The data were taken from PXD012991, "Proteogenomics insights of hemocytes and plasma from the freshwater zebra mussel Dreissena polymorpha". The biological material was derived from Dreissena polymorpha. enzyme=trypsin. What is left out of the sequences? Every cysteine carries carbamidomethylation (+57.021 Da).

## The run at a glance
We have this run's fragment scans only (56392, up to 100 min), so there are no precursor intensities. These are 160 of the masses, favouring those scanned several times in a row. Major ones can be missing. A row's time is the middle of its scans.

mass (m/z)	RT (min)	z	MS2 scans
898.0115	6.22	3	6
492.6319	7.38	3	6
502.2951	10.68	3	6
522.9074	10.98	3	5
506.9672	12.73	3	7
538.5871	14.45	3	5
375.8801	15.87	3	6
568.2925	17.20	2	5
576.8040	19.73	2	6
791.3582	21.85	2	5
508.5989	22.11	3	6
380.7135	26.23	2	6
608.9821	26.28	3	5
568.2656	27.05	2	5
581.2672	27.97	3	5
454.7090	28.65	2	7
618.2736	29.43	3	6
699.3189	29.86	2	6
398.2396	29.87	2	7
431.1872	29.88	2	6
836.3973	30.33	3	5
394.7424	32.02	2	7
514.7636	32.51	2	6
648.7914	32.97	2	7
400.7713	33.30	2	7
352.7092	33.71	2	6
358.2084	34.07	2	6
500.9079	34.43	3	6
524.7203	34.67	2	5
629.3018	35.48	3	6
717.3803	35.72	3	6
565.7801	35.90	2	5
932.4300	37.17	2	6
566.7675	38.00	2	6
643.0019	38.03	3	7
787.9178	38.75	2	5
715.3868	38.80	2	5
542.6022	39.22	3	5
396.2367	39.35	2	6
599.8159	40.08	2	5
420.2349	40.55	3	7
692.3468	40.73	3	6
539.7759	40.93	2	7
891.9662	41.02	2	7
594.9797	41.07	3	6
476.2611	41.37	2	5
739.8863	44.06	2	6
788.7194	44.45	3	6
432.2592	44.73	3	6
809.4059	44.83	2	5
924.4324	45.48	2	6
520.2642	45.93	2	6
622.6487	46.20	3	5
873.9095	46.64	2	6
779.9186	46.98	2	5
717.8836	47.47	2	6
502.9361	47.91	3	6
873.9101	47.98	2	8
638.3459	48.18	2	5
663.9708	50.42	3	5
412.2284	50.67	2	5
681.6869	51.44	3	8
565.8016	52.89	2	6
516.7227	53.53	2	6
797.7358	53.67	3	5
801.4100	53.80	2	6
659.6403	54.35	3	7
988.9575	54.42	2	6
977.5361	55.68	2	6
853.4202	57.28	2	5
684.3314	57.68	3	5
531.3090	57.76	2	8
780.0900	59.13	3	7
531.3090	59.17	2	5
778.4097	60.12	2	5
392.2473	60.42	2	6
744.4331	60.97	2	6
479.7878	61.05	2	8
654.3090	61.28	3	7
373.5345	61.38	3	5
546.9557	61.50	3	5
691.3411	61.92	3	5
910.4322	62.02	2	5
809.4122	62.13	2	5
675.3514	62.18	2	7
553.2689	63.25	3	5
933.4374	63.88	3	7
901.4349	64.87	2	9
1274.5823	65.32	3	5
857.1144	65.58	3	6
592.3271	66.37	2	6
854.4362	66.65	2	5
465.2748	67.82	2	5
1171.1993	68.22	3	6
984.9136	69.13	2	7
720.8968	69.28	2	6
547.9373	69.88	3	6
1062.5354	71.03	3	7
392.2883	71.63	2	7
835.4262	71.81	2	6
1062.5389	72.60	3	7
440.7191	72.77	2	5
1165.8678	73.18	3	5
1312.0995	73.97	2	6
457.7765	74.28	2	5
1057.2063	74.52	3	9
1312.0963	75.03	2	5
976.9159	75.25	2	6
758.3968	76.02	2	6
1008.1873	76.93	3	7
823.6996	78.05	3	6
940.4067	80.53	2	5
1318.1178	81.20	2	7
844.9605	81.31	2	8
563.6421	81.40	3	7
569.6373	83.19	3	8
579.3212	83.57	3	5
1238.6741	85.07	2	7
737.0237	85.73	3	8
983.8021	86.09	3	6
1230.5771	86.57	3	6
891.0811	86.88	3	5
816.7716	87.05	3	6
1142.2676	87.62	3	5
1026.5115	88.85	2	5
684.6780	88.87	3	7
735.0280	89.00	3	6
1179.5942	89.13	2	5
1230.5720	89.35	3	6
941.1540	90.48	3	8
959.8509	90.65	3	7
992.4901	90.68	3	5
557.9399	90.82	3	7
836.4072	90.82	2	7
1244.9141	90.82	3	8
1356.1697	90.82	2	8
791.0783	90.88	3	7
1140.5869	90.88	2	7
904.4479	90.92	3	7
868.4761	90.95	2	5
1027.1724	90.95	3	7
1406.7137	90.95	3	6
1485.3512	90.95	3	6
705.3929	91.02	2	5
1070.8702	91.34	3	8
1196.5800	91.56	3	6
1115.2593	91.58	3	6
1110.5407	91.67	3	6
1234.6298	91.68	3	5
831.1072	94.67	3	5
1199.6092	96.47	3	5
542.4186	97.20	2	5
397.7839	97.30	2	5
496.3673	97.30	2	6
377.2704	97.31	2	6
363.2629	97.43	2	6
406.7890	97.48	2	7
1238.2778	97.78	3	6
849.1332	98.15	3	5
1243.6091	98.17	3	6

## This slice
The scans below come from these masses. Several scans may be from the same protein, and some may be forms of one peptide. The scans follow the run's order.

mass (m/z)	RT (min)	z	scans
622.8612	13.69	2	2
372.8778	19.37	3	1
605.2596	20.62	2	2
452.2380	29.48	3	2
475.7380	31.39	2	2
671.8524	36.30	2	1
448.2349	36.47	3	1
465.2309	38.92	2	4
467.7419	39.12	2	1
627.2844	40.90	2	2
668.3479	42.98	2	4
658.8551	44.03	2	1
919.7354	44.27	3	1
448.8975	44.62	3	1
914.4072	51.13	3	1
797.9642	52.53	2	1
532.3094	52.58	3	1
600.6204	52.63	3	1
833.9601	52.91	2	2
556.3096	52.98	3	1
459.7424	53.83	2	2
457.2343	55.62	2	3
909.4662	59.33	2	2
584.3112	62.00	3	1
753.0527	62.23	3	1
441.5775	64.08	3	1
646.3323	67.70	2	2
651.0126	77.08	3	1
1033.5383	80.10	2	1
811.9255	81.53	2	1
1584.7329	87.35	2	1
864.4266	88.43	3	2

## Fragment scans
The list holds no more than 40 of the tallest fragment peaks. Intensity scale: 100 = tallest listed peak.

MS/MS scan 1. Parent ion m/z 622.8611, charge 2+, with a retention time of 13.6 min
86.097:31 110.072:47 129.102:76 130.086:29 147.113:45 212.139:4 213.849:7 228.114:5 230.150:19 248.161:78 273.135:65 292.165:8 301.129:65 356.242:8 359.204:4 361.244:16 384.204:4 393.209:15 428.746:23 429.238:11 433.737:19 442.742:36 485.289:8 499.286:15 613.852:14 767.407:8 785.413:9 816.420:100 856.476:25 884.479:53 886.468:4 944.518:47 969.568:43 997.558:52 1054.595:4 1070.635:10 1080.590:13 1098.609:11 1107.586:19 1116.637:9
What each peak is:
  147.113 y1
  248.161 y2
  361.244 y3
  356.242 b3
  785.413 b7
  393.209 b7 2+
  884.479 b8
  442.742 b8 2+
  997.558 b9
  499.286 b9 2+
  1098.609 b10
  129.102 y1-H2O
  130.086 y1-NH3
  230.150 y2-H2O
  767.407 b7-H2O
  384.204 b7-H2O 2+
  433.737 b8-H2O 2+
  1080.590 b10-H2O
  969.568 a9
  613.852 precursor-H2O 2+
  86.097 immonium L/I
Assignment: KARPCATVITK
Reliability: high
Probable co-eluting peptide: HYKPSSSVPSR/2 at m/z 622.82, with b2 301.129, y3 359.204, y8 816.420, y9 944.518, y10 1107.586

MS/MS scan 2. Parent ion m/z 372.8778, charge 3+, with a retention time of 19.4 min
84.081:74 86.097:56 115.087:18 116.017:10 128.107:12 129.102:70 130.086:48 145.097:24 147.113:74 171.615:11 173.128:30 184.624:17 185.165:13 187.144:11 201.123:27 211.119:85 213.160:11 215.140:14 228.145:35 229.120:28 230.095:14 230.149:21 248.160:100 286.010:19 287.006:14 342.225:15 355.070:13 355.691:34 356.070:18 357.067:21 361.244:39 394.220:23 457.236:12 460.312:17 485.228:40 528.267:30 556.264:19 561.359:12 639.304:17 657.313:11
Compared with scan 1, this peptide measures about 128.10 Da lighter. Recurring here: scan 1's y1, y2 and y3. Shifted by that mass: scan 1's b3 to 228.145 (b2 here), b7 to 657.313 (b6 here).
What each peak is:
  147.113 y1
  248.160 y2
  361.244 y3
  460.312 y4
  561.359 y5
  228.145 b2
  485.228 b4
  556.264 b5
  657.313 b6
  129.102 y1-H2O
  130.086 y1-NH3
  230.149 y2-H2O
  211.119 b2-NH3
  639.304 b6-H2O
  457.236 a4
  528.267 a5
  173.128 internal-TV-CO
  185.165 internal-VI-CO
  187.144 internal-IT-CO
  201.123 internal-TV
  213.160 internal-VI
  215.140 internal-IT
  84.081 immonium K-NH3
  86.097 immonium L/I
Assignment: ARPCATVITK
Reliability: high

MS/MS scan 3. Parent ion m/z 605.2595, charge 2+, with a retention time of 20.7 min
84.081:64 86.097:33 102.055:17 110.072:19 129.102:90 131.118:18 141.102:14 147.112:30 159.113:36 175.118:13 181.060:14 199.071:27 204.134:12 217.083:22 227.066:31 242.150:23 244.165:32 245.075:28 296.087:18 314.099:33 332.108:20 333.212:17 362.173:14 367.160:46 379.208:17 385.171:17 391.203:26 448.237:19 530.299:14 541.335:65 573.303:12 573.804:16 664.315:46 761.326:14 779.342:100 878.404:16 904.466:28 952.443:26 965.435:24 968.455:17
What each peak is:
  147.112 y1
  333.212 y3
  448.237 y4
  664.315 y6
  779.342 y7
  878.404 y8
  965.435 y9
  245.075 b2
  332.108 b3
  129.102 y1-H2O
  761.326 y7-H2O
  227.066 b2-H2O
  314.099 b3-H2O
  102.055 a1
  217.083 a2
  84.081 immonium K-NH3
Assignment: EDSVDSEDSVK
Reliability: high

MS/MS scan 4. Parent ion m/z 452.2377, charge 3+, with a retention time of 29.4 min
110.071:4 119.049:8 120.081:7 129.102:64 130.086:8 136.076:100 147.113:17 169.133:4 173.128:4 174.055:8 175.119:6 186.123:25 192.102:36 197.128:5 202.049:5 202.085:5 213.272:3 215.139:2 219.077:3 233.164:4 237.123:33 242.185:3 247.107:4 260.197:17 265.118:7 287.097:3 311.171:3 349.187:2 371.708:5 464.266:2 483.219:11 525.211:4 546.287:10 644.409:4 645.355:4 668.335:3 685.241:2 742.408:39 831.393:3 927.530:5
What each peak is:
  147.113 y1
  260.197 y2
  546.287 y5
  645.355 y6
  742.408 y7
  371.708 y7 2+
  927.530 y9
  464.266 y9 2+
  265.118 b2
  129.102 y1-H2O
  130.086 y1-NH3
  242.185 y2-H2O
  247.107 b2-H2O
  237.123 a2
  169.133 internal-PV-CO
  186.123 internal-GK
  197.128 internal-PV
  287.097 internal-NGD
  311.171 internal-PVN
  349.187 internal-YGK
  483.219 internal-PVNGD
  136.076 immonium Y
Assignment: YTYGKPVNGDLK
Reliability: high

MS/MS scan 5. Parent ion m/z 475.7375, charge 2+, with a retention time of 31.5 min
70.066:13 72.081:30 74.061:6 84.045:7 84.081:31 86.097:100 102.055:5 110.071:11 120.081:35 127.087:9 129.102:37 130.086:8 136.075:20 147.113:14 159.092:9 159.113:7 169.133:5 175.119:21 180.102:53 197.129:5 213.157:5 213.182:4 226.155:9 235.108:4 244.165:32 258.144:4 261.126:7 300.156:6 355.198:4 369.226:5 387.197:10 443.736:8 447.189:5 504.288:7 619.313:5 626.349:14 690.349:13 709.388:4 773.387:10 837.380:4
What each peak is:
  147.113 y1
  244.165 y2
  504.288 y4
  619.313 y5
  690.349 y6
  837.380 y7
  261.126 b2
  447.189 b4
  129.102 y1-H2O
  130.086 y1-NH3
  226.155 y2-H2O
  626.349 y6-CH4SO
  773.387 y7-CH4SO
  197.129 b2-CH4SO
  443.736 precursor-CH4SO 2+
  300.156 internal-ADL
  70.066 immonium P
  84.081 immonium K-NH3
  86.097 immonium L/I
Assignment: IM(ox)ADLM(ox)PK
Reliability: high

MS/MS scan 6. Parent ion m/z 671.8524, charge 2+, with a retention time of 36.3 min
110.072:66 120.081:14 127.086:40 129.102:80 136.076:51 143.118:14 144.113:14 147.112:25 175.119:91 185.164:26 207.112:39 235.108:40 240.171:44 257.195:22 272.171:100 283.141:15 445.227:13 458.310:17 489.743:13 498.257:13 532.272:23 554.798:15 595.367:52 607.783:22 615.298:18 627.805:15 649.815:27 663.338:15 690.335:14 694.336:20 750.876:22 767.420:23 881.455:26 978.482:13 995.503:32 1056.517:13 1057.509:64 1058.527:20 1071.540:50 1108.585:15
What each peak is:
  175.119 y1
  458.310 y4
  595.367 y5
  767.420 y7
  881.455 y8
  995.503 y9
  498.257 y9 2+
  1108.585 y10
  554.798 y10 2+
  235.108 b2
  978.482 y9-NH3
  489.743 y9-NH3 2+
  615.298 b6-H2O
  207.112 a2
  663.338 precursor-NH3 2+
  110.072 immonium H
  136.076 immonium Y
Assignment: YALNNGDHGIIR
Reliability: fairly high

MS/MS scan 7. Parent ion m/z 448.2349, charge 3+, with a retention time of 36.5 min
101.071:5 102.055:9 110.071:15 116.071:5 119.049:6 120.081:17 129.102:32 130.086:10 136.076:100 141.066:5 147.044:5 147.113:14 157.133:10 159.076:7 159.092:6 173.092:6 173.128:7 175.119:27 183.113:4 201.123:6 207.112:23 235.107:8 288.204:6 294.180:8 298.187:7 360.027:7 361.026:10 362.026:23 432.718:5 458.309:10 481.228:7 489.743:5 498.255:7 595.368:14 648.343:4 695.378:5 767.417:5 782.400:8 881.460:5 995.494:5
Same neutral mass as scan 6, in a different charge state and at about the same time. Recurring here: scan 6's b2, y1, y4, y5, y7, y8, y9 and y9 2+.
What each peak is:
  175.119 y1
  288.204 y2
  458.309 y4
  595.368 y5
  298.187 y5 2+
  767.417 y7
  881.460 y8
  995.494 y9
  498.255 y9 2+
  235.107 b2
  432.718 y8-NH3 2+
  489.743 y9-NH3 2+
  207.112 a2
  110.071 immonium H
  136.076 immonium Y
Assignment: YALNNGDHGIIR
Reliability: high

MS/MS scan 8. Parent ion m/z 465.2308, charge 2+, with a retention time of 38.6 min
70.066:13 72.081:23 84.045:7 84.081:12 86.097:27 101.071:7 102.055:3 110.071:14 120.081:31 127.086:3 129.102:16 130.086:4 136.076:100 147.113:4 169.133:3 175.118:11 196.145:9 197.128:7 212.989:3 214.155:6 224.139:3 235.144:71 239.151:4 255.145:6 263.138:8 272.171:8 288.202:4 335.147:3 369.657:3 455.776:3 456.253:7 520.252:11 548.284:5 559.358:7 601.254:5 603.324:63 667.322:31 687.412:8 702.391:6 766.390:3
What each peak is:
  175.118 y1
  272.171 y2
  520.252 y4
  667.322 y5
  766.390 y6
  263.138 b2
  255.145 y2-NH3
  456.253 y4-CH4SO
  603.324 y5-CH4SO
  702.391 y6-CH4SO
  235.144 a2
  70.066 immonium P
  72.081 immonium V
  120.081 immonium F
  136.076 immonium Y
Assignment: YVFTM(ox)PR
Reliability: high

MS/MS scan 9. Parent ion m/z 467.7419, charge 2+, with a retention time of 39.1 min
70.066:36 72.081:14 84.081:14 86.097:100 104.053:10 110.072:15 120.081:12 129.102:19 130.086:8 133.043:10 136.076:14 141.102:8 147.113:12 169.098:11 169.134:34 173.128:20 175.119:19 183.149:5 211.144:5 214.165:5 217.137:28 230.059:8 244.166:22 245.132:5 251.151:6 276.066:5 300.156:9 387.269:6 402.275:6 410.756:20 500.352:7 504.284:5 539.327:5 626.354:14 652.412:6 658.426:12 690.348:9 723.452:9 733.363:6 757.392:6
Relative to scan 5, the neutral mass is about 15.99 Da lighter. Recurring here: that scan's y1, y2, y4 and y6. Shifted by that mass: that scan's b2 to 245.132.
What each peak is:
  147.113 y1
  244.166 y2
  504.284 y4
  690.348 y6
  245.132 b2
  129.102 y1-H2O
  130.086 y1-NH3
  626.354 y6-CH4SO
  757.392 y7-CH4SO
  217.137 a2
  300.156 internal-ADL
  70.066 immonium P
  84.081 immonium K-NH3
  86.097 immonium L/I
  104.053 immonium M
Assignment: IMADLM(ox)PK
Reliability: high

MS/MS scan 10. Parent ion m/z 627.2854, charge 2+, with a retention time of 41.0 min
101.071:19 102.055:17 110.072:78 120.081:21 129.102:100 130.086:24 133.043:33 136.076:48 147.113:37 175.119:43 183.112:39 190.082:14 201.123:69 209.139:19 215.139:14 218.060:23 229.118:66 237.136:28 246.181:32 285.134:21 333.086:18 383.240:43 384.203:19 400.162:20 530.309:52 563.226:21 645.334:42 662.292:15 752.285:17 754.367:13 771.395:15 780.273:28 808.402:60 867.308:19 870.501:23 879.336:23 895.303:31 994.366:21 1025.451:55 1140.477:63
What each peak is:
  147.113 y1
  246.181 y2
  383.240 y3
  530.309 y4
  645.334 y5
  808.402 y6
  1025.451 y8
  1140.477 y9
  229.118 b2
  129.102 y1-H2O
  130.086 y1-NH3
  201.123 a2
  209.139 internal-HV-CO
  218.060 internal-GC
  237.136 internal-HV
  285.134 internal-FH
  333.086 internal-DGC
  384.203 internal-FHV
  400.162 internal-DFH
  563.226 internal-YDFH
  110.072 immonium H
  120.081 immonium F
  133.043 immonium C(cam)
  136.076 immonium Y
Assignment: IDGCYDFHVK
Reliability: high

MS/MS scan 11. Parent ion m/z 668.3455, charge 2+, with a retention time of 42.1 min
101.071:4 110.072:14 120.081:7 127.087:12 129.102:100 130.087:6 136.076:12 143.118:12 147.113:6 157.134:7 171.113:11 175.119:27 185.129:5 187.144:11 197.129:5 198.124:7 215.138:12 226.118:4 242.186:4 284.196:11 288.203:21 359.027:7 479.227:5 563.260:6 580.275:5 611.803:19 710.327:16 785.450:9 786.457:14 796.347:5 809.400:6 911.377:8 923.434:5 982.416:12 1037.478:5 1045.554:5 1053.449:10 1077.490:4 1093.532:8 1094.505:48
What each peak is:
  175.119 y1
  563.260 y4
  710.327 y5
  809.400 y6
  923.434 y7
  1037.478 y8
  1094.505 y9
  611.803 y10 2+
  242.186 b2
  120.081 immonium F
Assignment: IKGNNVFCLDR
Reliability: high

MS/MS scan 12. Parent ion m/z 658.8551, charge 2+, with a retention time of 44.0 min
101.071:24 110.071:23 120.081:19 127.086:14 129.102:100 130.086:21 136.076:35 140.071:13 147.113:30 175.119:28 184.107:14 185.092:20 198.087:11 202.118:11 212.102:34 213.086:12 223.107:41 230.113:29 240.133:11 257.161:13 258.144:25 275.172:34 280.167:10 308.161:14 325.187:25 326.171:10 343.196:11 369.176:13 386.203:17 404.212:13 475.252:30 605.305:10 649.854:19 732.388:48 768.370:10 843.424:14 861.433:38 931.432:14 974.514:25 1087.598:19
What each peak is:
  147.113 y1
  275.172 y2
  404.212 y3
  475.252 y4
  732.388 y7
  861.433 y8
  974.514 y9
  1087.598 y10
  230.113 b2
  343.196 b3
  129.102 y1-H2O
  130.086 y1-NH3
  257.161 y2-H2O
  258.144 y2-NH3
  386.203 y3-H2O
  843.424 y8-H2O
  212.102 b2-H2O
  213.086 b2-NH3
  325.187 b3-H2O
  326.171 b3-NH3
  101.071 a1
  202.118 a2
  649.854 precursor-H2O 2+
Assignment: QTLLEGTVAEQK
Reliability: high

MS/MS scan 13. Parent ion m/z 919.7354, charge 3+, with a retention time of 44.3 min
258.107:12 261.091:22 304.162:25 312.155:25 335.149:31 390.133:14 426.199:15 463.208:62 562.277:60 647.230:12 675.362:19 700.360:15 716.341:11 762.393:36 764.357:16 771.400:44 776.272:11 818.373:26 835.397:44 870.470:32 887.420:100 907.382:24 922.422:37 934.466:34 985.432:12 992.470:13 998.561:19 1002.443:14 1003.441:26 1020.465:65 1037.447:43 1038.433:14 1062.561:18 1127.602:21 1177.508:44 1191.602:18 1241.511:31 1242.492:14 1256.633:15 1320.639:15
What each peak is:
  335.149 y2
  463.208 y3
  562.277 y4
  675.362 y5
  762.393 y6
  922.422 y7
  1037.447 y8
  1241.511 y10
  907.382 b8
  1020.465 b9
  1177.508 y10-CH4SO
  1003.441 b9-NH3
  992.470 a9
  312.155 internal-PVD
  426.199 internal-PVDN
Assignment: TTCGTKEEIPVDNAGM(ox)DCSIVQCR
Reliability: fairly high
Probable co-eluting peptide: MEEQEEKVAAM(ox)LEER/2 at m/z 919.42, with b2 261.091, y2 304.162, b3 390.133, b5 647.230, y6 764.357, b6 776.272, y7 835.397, y8 934.466, y9 1062.561, y10 1191.602, y11 1320.639

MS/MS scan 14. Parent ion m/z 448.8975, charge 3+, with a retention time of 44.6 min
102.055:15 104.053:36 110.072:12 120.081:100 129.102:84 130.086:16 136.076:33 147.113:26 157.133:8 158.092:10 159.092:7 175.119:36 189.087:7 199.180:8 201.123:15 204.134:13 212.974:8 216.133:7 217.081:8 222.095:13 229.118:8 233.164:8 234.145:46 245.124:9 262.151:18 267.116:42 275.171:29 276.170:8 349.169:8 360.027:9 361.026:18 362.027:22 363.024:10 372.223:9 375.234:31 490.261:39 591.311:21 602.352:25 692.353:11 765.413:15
What each peak is:
  175.119 y1
  262.151 y2
  375.234 y3
  490.261 y4
  591.311 y5
  692.353 y6
  276.170 b2
  158.092 y1-NH3
  245.124 y2-NH3
  102.055 immonium E
  120.081 immonium F
Assignment: FKFTETTDLSR
Reliability: high

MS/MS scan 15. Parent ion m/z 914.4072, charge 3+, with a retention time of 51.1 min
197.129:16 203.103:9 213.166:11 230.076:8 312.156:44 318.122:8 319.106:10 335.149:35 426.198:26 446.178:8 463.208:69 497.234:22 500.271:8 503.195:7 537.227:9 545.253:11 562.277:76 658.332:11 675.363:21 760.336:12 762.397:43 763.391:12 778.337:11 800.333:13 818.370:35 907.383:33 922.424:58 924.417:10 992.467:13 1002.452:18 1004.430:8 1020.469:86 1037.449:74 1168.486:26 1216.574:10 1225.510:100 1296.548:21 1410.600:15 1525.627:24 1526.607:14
Compared with scan 13, this peptide measures about 15.98 Da lighter. Recurring here: scan 13's b9, y2, y3, y4, y5, y6, y7 and y8. Moved by the same mass: that scan's y10 to 1225.510.
What each peak is:
  335.149 y2
  463.208 y3
  562.277 y4
  675.363 y5
  762.397 y6
  922.424 y7
  1037.449 y8
  1168.486 y9
  1225.510 y10
  1296.548 y11
  1410.600 y12
  1525.627 y13
  203.103 b2
  778.337 b7
  907.383 b8
  1020.469 b9
  1216.574 b11
  318.122 y2-NH3
  446.178 y3-NH3
  545.253 y4-NH3
  658.332 y5-NH3
  503.195 b5-H2O
  760.336 b7-H2O
  1002.452 b9-H2O
  992.467 a9
  197.129 internal-PV
  230.076 internal-DN
  312.156 internal-PVD
  319.106 internal-TCG
  426.198 internal-PVDN
  497.234 internal-PVDNA
  500.271 internal-KEEI
Assignment: TTCGTKEEIPVDNAGMDCSIVQCR
Reliability: high

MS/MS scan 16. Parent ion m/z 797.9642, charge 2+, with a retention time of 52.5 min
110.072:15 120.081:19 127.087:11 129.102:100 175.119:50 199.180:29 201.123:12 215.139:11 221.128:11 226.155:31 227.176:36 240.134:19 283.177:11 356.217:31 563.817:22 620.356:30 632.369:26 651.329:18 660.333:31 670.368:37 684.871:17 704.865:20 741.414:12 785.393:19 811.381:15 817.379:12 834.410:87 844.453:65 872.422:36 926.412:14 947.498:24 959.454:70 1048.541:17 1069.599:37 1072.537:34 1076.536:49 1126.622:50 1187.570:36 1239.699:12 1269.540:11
What each peak is:
  175.119 y1
  632.369 y6
  844.453 y8
  1069.599 y10
  1126.622 y11
  563.817 y11 2+
  1239.699 y12
  620.356 y12 2+
  684.871 y13 2+
  741.414 y14 2+
  227.176 b2
  356.217 b3
  199.180 a2
  283.177 internal-GPK
Assignment: LLELGPKPDIATTAR
Reliability: high

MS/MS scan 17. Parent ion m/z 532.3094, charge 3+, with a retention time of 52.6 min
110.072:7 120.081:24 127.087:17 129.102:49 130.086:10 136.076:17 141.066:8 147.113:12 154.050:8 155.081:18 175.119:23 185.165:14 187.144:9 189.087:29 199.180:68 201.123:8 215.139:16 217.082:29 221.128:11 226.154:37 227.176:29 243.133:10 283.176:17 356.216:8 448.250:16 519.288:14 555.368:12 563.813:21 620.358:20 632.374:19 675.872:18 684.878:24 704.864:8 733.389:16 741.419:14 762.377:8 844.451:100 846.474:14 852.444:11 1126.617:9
The same neutral mass as scan 16, at another charge and at about the same time. The peaks in common include scan 16's y1, y6, y8, y11, y11 2+, y12 2+, y13 2+ and y14 2+.
What each peak is:
  175.119 y1
  448.250 y4
  519.288 y5
  632.374 y6
  844.451 y8
  1126.617 y11
  563.813 y11 2+
  620.358 y12 2+
  684.878 y13 2+
  741.419 y14 2+
  227.176 b2
  356.216 b3
  675.872 y13-H2O 2+
  199.180 a2
  127.087 internal-GP-CO
  155.081 internal-GP
  215.139 internal-LE-CO
  226.154 internal-PK
  243.133 internal-LE
  283.176 internal-GPK
Assignment: LLELGPKPDIATTAR
Reliability: high

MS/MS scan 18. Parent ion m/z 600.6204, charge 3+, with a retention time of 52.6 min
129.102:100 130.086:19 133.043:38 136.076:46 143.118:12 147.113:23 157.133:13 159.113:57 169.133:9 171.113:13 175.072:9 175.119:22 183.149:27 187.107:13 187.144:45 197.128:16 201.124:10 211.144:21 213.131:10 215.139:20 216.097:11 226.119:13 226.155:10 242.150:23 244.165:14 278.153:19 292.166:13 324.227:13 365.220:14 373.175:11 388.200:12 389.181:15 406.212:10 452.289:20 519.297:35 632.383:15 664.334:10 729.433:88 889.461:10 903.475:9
What each peak is:
  147.113 y1
  278.153 y2
  406.212 y3
  519.297 y4
  632.383 y5
  729.433 y6
  365.220 y6 2+
  889.461 y7
  292.166 b2
  664.334 b6
  129.102 y1-H2O
  130.086 y1-NH3
  388.200 y3-H2O
  389.181 y3-NH3
  324.227 internal-PIL
  373.175 internal-LGSD
  452.289 internal-PILQ
  133.043 immonium C(cam)
  136.076 immonium Y
Assignment: YKLGSDCSCPILQMK
Reliability: high

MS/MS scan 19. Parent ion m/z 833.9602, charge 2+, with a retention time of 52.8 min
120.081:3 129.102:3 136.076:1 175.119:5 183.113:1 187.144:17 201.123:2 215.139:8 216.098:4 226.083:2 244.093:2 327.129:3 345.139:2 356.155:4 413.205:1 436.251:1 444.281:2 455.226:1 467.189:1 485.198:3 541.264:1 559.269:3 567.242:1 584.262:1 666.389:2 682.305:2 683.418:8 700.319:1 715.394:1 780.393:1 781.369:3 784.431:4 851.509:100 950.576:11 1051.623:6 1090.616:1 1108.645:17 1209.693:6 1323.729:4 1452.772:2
What each peak is:
  175.119 y1
  683.418 y6
  851.509 y8
  950.576 y9
  1051.623 y10
  1108.645 y11
  1209.693 y12
  1323.729 y13
  1452.772 y14
  215.139 b2
  559.269 b5
  666.389 y6-NH3
  541.264 b5-H2O
  700.319 b7-NH3
  187.144 a2
  183.113 internal-TV-H2O
  201.123 internal-TV
  216.098 internal-NT
  226.083 internal-EN-H2O
  244.093 internal-EN
  327.129 internal-ENT-H2O
  345.139 internal-ENT
  436.251 internal-PAPAV
Assignment: TIENTGTVPAPAVQIR
Reliability: high

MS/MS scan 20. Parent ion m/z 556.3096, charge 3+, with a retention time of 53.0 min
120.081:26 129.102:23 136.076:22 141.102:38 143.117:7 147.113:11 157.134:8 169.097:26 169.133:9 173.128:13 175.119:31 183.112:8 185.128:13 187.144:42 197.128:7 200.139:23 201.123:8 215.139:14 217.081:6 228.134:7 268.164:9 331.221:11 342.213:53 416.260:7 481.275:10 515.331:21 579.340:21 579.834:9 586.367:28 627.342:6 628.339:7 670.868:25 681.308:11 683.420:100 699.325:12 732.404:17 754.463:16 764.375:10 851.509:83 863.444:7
Same neutral mass as scan 19, at another charge and at about the same time. Recurring here: that scan's b2, y1, y6 and y8.
What each peak is:
  175.119 y1
  416.260 y3
  515.331 y4
  586.367 y5
  683.420 y6
  342.213 y6 2+
  754.463 y7
  851.509 y8
  215.139 b2
  197.128 b2-H2O
  699.325 b7-H2O
  187.144 a2
  141.102 internal-PA-CO
  169.097 internal-PA
  173.128 internal-TV-CO
  183.112 internal-TV-H2O
  200.139 internal-VQ-CO
  201.123 internal-TV
  228.134 internal-VQ
  268.164 internal-VPA
Assignment: TIENTGTVPAPAVQIR
Reliability: high

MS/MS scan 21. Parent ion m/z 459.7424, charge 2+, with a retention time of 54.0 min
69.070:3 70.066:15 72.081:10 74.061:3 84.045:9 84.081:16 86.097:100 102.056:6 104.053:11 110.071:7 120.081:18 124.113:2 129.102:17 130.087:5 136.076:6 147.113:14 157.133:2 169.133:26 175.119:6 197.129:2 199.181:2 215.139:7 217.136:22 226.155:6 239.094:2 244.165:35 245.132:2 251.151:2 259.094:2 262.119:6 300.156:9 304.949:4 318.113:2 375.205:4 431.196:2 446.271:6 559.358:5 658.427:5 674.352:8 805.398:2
Against scan 9, this peptide measures about 16.00 Da lighter. Recurring here: scan 9's b2, y1 and y2. Shifted by that mass: that scan's y6 to 674.352.
What each peak is:
  147.113 y1
  244.165 y2
  375.205 y3
  674.352 y6
  805.398 y7
  245.132 b2
  431.196 b4
  129.102 y1-H2O
  130.087 y1-NH3
  226.155 y2-H2O
  217.136 a2
  300.156 internal-ADL
  318.113 internal-MAD
  70.066 immonium P
  84.081 immonium K-NH3
  86.097 immonium L/I
  104.053 immonium M
Assignment: IMADLMPK
Reliability: high

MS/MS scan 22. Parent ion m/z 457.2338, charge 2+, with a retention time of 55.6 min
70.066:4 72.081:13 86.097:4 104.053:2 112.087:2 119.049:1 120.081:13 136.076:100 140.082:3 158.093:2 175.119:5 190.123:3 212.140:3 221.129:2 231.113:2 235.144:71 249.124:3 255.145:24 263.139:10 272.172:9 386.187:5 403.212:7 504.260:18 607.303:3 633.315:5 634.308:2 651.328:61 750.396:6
Against scan 8, this peptide measures about 15.99 Da lighter. Recurring here: that scan's b2, y1 and y2. Moved by the same mass: scan 8's y4 to 504.260, y5 to 651.328, y6 to 750.396.
What each peak is:
  175.119 y1
  272.172 y2
  403.212 y3
  504.260 y4
  651.328 y5
  750.396 y6
  263.139 b2
  158.093 y1-NH3
  255.145 y2-NH3
  386.187 y3-NH3
  633.315 y5-H2O
  634.308 y5-NH3
  235.144 a2
  221.129 internal-FT-CO
  231.113 internal-FT-H2O
  249.124 internal-FT
  70.066 immonium P
  72.081 immonium V
  104.053 immonium M
  112.087 immonium R-NH3
  120.081 immonium F
  136.076 immonium Y
Assignment: YVFTMPR
Reliability: high

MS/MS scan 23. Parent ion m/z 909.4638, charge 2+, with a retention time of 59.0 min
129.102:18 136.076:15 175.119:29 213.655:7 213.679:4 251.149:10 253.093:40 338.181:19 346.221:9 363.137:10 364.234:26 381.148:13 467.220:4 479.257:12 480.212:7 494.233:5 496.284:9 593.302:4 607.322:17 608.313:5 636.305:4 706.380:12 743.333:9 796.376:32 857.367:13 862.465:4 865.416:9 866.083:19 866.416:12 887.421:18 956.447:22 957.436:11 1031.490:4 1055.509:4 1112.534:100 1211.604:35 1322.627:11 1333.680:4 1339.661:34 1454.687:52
What each peak is:
  175.119 y1
  338.181 y2
  467.220 y3
  743.333 y5
  857.367 y6
  956.447 y7
  1055.509 y8
  1112.534 y9
  1211.604 y10
  1339.661 y11
  1454.687 y12
  796.376 y13 2+
  364.234 b3
  479.257 b4
  607.322 b5
  706.380 b6
  862.465 b8
  1322.627 y11-NH3
  346.221 b3-H2O
  1333.680 b12-H2O
  251.149 internal-LH
  253.093 internal-HD
  381.148 internal-HDQ
  494.233 internal-LHDQ
  136.076 immonium Y
Assignment: LLHDQVGVVNFEEYR
Reliability: high

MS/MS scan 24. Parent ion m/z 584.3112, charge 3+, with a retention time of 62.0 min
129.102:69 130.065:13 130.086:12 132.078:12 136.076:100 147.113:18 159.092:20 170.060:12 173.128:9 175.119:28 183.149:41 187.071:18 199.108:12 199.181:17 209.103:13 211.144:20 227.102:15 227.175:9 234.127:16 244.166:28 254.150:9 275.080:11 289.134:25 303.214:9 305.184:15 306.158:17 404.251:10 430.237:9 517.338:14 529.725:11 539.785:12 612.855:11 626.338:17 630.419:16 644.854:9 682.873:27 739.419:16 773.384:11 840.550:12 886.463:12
What each peak is:
  147.113 y1
  244.166 y2
  539.785 y9 2+
  644.854 y11 2+
  187.071 b2
  129.102 y1-H2O
  130.086 y1-NH3
  773.384 y7-CH4SO
  612.855 y11-CH4SO 2+
  136.076 immonium Y
Assignment: EGIYPIKIM(ox)ADLM(ox)PK
Reliability: fairly high

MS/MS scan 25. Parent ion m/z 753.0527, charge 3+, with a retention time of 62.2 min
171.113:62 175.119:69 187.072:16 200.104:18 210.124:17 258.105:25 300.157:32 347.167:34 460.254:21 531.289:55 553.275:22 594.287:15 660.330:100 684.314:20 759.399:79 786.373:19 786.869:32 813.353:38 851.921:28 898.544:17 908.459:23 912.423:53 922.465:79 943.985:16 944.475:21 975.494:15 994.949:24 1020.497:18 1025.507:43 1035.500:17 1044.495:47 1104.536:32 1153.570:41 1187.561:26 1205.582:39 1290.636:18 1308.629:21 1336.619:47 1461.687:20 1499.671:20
What each peak is:
  175.119 y1
  553.275 y4
  684.314 y5
  813.353 y6
  912.423 y7
  1025.507 y8
  1153.570 y9
  1290.636 y10
  1461.687 y12
  851.921 y14 2+
  908.459 y15 2+
  943.985 y16 2+
  171.113 b2
  300.157 b3
  786.373 y13-H2O 2+
  786.869 y13-NH3 2+
  1035.500 y18-NH3 2+
  187.072 internal-GE
Assignment: LGEAALLQGNHQIVEMSYQR
Reliability: high
Probable co-eluting peptide: AVVQYREEETMYVEALGDR/3 at m/z 753.36, with y3 347.167, y4 460.254, y5 531.289, y6 660.330, y7 759.399, y8 922.465, b8 975.494, b9 1104.536, b10 1205.582, b11 1336.619

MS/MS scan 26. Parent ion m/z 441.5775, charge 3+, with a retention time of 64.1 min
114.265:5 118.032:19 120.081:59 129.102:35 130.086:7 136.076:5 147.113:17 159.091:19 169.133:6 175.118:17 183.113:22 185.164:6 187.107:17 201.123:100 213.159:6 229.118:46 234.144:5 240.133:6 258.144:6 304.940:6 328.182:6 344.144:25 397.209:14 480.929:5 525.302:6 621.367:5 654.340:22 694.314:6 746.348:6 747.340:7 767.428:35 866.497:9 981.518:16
What each peak is:
  147.113 y1
  234.144 y2
  397.209 y3
  525.302 y4
  654.340 y5
  767.428 y6
  866.497 y7
  981.518 y8
  229.118 b2
  129.102 y1-H2O
  130.086 y1-NH3
  201.123 a2
  185.164 internal-VL-CO
  213.159 internal-VL
  240.133 internal-EK-H2O
  258.144 internal-EK
  344.144 internal-DLD
  136.076 immonium Y
Assignment: LDLDVLEKYSK
Reliability: high

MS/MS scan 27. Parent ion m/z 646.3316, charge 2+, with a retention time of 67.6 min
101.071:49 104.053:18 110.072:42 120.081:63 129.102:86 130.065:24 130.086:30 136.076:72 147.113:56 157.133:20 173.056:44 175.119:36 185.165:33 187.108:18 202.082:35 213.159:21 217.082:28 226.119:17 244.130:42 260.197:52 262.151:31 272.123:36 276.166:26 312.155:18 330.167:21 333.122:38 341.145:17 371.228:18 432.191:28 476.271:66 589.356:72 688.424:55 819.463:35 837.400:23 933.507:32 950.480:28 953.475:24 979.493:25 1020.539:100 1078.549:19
What each peak is:
  147.113 y1
  260.197 y2
  476.271 y4
  589.356 y5
  688.424 y6
  819.463 y7
  933.507 y8
  1020.539 y9
  173.056 b2
  272.123 b3
  129.102 y1-H2O
  130.086 y1-NH3
  371.228 y3-H2O
  341.145 b4-H2O
  244.130 a3
  185.165 internal-VI-CO
  187.108 internal-VS
  202.082 internal-SN
  213.159 internal-VI
  217.082 internal-SE
  312.155 internal-ISE-H2O
  330.167 internal-ISE
  333.122 internal-SNM
  432.191 internal-VSNM
  104.053 immonium M
Assignment: DGVSNMVISEIK
Reliability: high

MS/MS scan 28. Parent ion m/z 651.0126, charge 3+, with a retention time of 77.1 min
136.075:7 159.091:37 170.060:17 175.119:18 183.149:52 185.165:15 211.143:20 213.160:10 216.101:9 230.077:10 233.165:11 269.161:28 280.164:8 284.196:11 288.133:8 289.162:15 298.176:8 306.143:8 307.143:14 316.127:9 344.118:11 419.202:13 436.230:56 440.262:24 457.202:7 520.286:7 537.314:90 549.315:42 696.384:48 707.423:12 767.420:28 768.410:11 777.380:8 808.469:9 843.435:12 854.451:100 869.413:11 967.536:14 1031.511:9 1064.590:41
What each peak is: none
Assignment: unidentified

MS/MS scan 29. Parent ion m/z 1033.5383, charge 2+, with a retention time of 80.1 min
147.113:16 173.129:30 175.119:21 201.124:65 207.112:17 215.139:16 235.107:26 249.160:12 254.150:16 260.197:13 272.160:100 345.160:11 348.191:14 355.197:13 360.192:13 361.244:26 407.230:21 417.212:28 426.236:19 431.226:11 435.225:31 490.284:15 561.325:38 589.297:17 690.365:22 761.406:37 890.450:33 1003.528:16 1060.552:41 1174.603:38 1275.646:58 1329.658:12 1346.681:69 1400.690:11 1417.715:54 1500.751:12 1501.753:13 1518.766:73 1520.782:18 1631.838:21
What each peak is:
  147.113 y1
  260.197 y2
  361.244 y3
  490.284 y4
  561.325 y5
  690.365 y6
  761.406 y7
  890.450 y8
  1003.528 y9
  1060.552 y10
  1174.603 y11
  1275.646 y12
  1346.681 y13
  1417.715 y14
  1518.766 y15
  1631.838 y16
  201.124 b2
  272.160 b3
  435.225 b4
  1329.658 y13-NH3
  1400.690 y14-NH3
  1500.751 y15-H2O
  1501.753 y15-NH3
  254.150 b3-H2O
  417.212 b4-H2O
  173.129 a2
  407.230 a4
  207.112 internal-AY-CO
  215.139 internal-LT
  235.107 internal-AY
  348.191 internal-LAY
Assignment: SLAYLTAATNGLEAEAETLK
Reliability: high

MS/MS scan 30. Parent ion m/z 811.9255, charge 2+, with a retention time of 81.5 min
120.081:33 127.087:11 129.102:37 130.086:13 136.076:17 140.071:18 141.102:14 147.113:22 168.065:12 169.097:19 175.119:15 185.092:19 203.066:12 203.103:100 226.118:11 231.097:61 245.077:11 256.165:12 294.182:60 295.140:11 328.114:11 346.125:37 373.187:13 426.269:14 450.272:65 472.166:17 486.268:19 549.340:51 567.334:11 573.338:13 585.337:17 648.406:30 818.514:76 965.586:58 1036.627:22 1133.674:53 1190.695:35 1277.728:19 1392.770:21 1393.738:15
What each peak is:
  147.113 y1
  294.182 y2
  450.272 y4
  549.340 y5
  648.406 y6
  818.514 y8
  965.586 y9
  1036.627 y10
  1133.674 y11
  1190.695 y12
  1277.728 y13
  231.097 b2
  346.125 b3
  129.102 y1-H2O
  130.086 y1-NH3
  328.114 b3-H2O
  472.166 b5-H2O
  203.103 a2
  141.102 internal-PA-CO
  169.097 internal-PA
  203.066 internal-DS
  226.118 internal-GPA
  245.077 internal-ED
  256.165 internal-VVG
  373.187 internal-GPAF
  585.337 internal-PAFGLV
  120.081 immonium F
Assignment: TEDSGPAFGLVVGVFK
Reliability: high

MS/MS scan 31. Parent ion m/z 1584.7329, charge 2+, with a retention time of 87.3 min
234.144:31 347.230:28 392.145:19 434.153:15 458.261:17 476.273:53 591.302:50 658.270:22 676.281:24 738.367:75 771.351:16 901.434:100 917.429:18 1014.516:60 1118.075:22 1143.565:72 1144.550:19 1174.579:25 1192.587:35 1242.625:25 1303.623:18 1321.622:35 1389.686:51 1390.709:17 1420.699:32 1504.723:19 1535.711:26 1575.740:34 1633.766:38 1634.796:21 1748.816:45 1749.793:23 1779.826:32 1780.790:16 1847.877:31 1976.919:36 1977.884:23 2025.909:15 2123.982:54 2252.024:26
What each peak is:
  234.144 y2
  347.230 y3
  476.273 y4
  591.302 y5
  738.367 y6
  901.434 y7
  1014.516 y8
  1143.565 y9
  1242.625 y10
  1389.686 y11
  1504.723 y12
  1633.766 y13
  1748.816 y14
  1847.877 y15
  1976.919 y16
  2123.982 y17
  2252.024 y18
  676.281 b7
  917.429 b9
  1192.587 b11
  1321.622 b12
  1420.699 b13
  1535.711 b14
  1779.826 b16
  2025.909 b18
  458.261 y4-H2O
  658.270 b7-H2O
  771.351 b8-H2O
  1174.579 b11-H2O
  1303.623 b12-H2O
  1575.740 precursor-H2O 2+
  392.145 internal-EDF
Assignment: ELSSSGDIQKFEVDEDFVELYFDELSK
Reliability: fairly high

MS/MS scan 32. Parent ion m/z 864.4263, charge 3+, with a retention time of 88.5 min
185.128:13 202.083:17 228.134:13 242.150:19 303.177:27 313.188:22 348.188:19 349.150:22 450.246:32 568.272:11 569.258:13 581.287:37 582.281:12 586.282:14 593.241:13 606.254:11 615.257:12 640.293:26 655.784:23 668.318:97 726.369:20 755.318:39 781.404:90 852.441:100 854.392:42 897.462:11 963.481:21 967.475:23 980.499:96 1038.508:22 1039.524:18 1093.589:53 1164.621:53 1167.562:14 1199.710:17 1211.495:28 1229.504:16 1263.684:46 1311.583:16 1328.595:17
What each peak is:
  303.177 y3
  450.246 y4
  581.287 y5
  668.318 y6
  781.404 y7
  852.441 y8
  980.499 y9
  1093.589 y10
  1164.621 y11
  1263.684 y12
  202.083 b2
  349.150 b3
  1229.504 b12
  963.481 y9-NH3
  593.241 b6-NH3
  1211.495 b12-H2O
  185.128 internal-AL
  242.150 internal-LQ
  313.188 internal-ALQ
Assignment: NSFGGFSSTQDTVVALQALSMFGAR
Reliability: high

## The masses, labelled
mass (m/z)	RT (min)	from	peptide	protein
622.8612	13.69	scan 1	KARPCATVITK	Alpha-2-macroglobulin (A0A9D4K7I7)
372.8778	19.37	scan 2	ARPCATVITK	Alpha-2-macroglobulin (A0A9D4K7I7)
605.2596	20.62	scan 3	EDSVDSEDSVK	a variant or close relative of Alpha-2-macroglobulin (A0A9D4K7I7)
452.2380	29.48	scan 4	YTYGKPVNGDLK	Alpha-2-macroglobulin (A0A9D4K7I7)
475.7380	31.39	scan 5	IM(ox)ADLM(ox)PK	a variant or close relative of Alpha-2-macroglobulin (A0A9D4K7I7)
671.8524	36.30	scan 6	YALNNGDHGIIR	Coatomer subunit alpha (A0A9D4ENX9)
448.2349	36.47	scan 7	YALNNGDHGIIR	Coatomer subunit alpha (A0A9D4ENX9)
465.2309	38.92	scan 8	YVFTM(ox)PR	Alpha-2-macroglobulin (A0A9D4K7I7)
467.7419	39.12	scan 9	IMADLM(ox)PK	a variant or close relative of Alpha-2-macroglobulin (A0A9D4K7I7)
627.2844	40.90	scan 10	IDGCYDFHVK	Alpha-2-macroglobulin (A0A9D4K7I7)
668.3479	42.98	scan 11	IKGNNVFCLDR	Coatomer subunit alpha (A0A9D4ENX9)
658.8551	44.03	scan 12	QTLLEGTVAEQK	Uncharacterized protein (A0A9D4QJ72)
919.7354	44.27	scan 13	TTCGTKEEIPVDNAGM(ox)DCSIVQCR	a variant or close relative of Alpha-2-macroglobulin (A0A9D4K7I7)
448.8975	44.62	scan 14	FKFTETTDLSR	Serpin domain-containing protein (A0A9D4INI1)
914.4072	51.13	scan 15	TTCGTKEEIPVDNAGMDCSIVQCR	a variant or close relative of Alpha-2-macroglobulin (A0A9D4K7I7)
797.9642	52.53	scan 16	LLELGPKPDIATTAR	Coatomer subunit alpha (A0A9D4ENX9)
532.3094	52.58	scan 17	LLELGPKPDIATTAR	Coatomer subunit alpha (A0A9D4ENX9)
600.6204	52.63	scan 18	YKLGSDCSCPILQMK	a variant or close relative of Alpha-2-macroglobulin (A0A9D4K7I7)
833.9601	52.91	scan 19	TIENTGTVPAPAVQIR	a variant or close relative of Alpha-2-macroglobulin (A0A9D4K7I7)
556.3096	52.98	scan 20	TIENTGTVPAPAVQIR	a variant or close relative of Alpha-2-macroglobulin (A0A9D4K7I7)
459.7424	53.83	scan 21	IMADLMPK	a variant or close relative of Alpha-2-macroglobulin (A0A9D4K7I7)
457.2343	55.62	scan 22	YVFTMPR	Alpha-2-macroglobulin (A0A9D4K7I7)
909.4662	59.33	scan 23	LLHDQVGVVNFEEYR	Coatomer subunit alpha (A0A9D4ENX9)
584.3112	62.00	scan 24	EGIYPIKIM(ox)ADLM(ox)PK	a variant or close relative of Alpha-2-macroglobulin (A0A9D4K7I7)
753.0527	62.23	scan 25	LGEAALLQGNHQIVEMSYQR	Coatomer subunit alpha (A0A9D4ENX9)
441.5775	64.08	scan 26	LDLDVLEKYSK	Serpin domain-containing protein (A0A9D4INI1)
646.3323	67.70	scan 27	DGVSNMVISEIK	a variant or close relative of Alpha-2-macroglobulin (A0A9D4K7I7)
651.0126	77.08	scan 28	unlabelled	-
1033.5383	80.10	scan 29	SLAYLTAATNGLEAEAETLK	Coatomer subunit alpha (A0A9D4ENX9)
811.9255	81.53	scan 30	TEDSGPAFGLVVGVFK	a variant or close relative of Alpha-2-macroglobulin (A0A9D4K7I7)
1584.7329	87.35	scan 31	ELSSSGDIQKFEVDEDFVELYFDELSK	a variant or close relative of Alpha-2-macroglobulin (A0A9D4K7I7)
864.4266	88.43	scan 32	NSFGGFSSTQDTVVALQALSMFGAR	a variant or close relative of Alpha-2-macroglobulin (A0A9D4K7I7)

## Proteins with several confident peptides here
- Scans 1, 2, 3, 4, 5, 8, 9, 10, 13, 15, 18, 19, 20, 21, 22, 24, 27, 30, 31 and 32: 15 peptides of Alpha-2-macroglobulin (DPMN_107739, A0A9D4K7I7) or of its close relatives.
- Scans 6, 7, 11, 16, 17, 23, 25 and 29: 6 peptides of Coatomer subunit alpha (DPMN_160863, A0A9D4ENX9). These scans cover residues 616-627, 638-648, 742-761, 821-840, 1003-1017 and 1189-1203 of its 1285 residues.
- Scans 14 and 26: 2 peptides of Serpin domain-containing protein (DPMN_160153, A0A9D4INI1). These scans cover residues 97-107 and 274-284 of its 378 residues.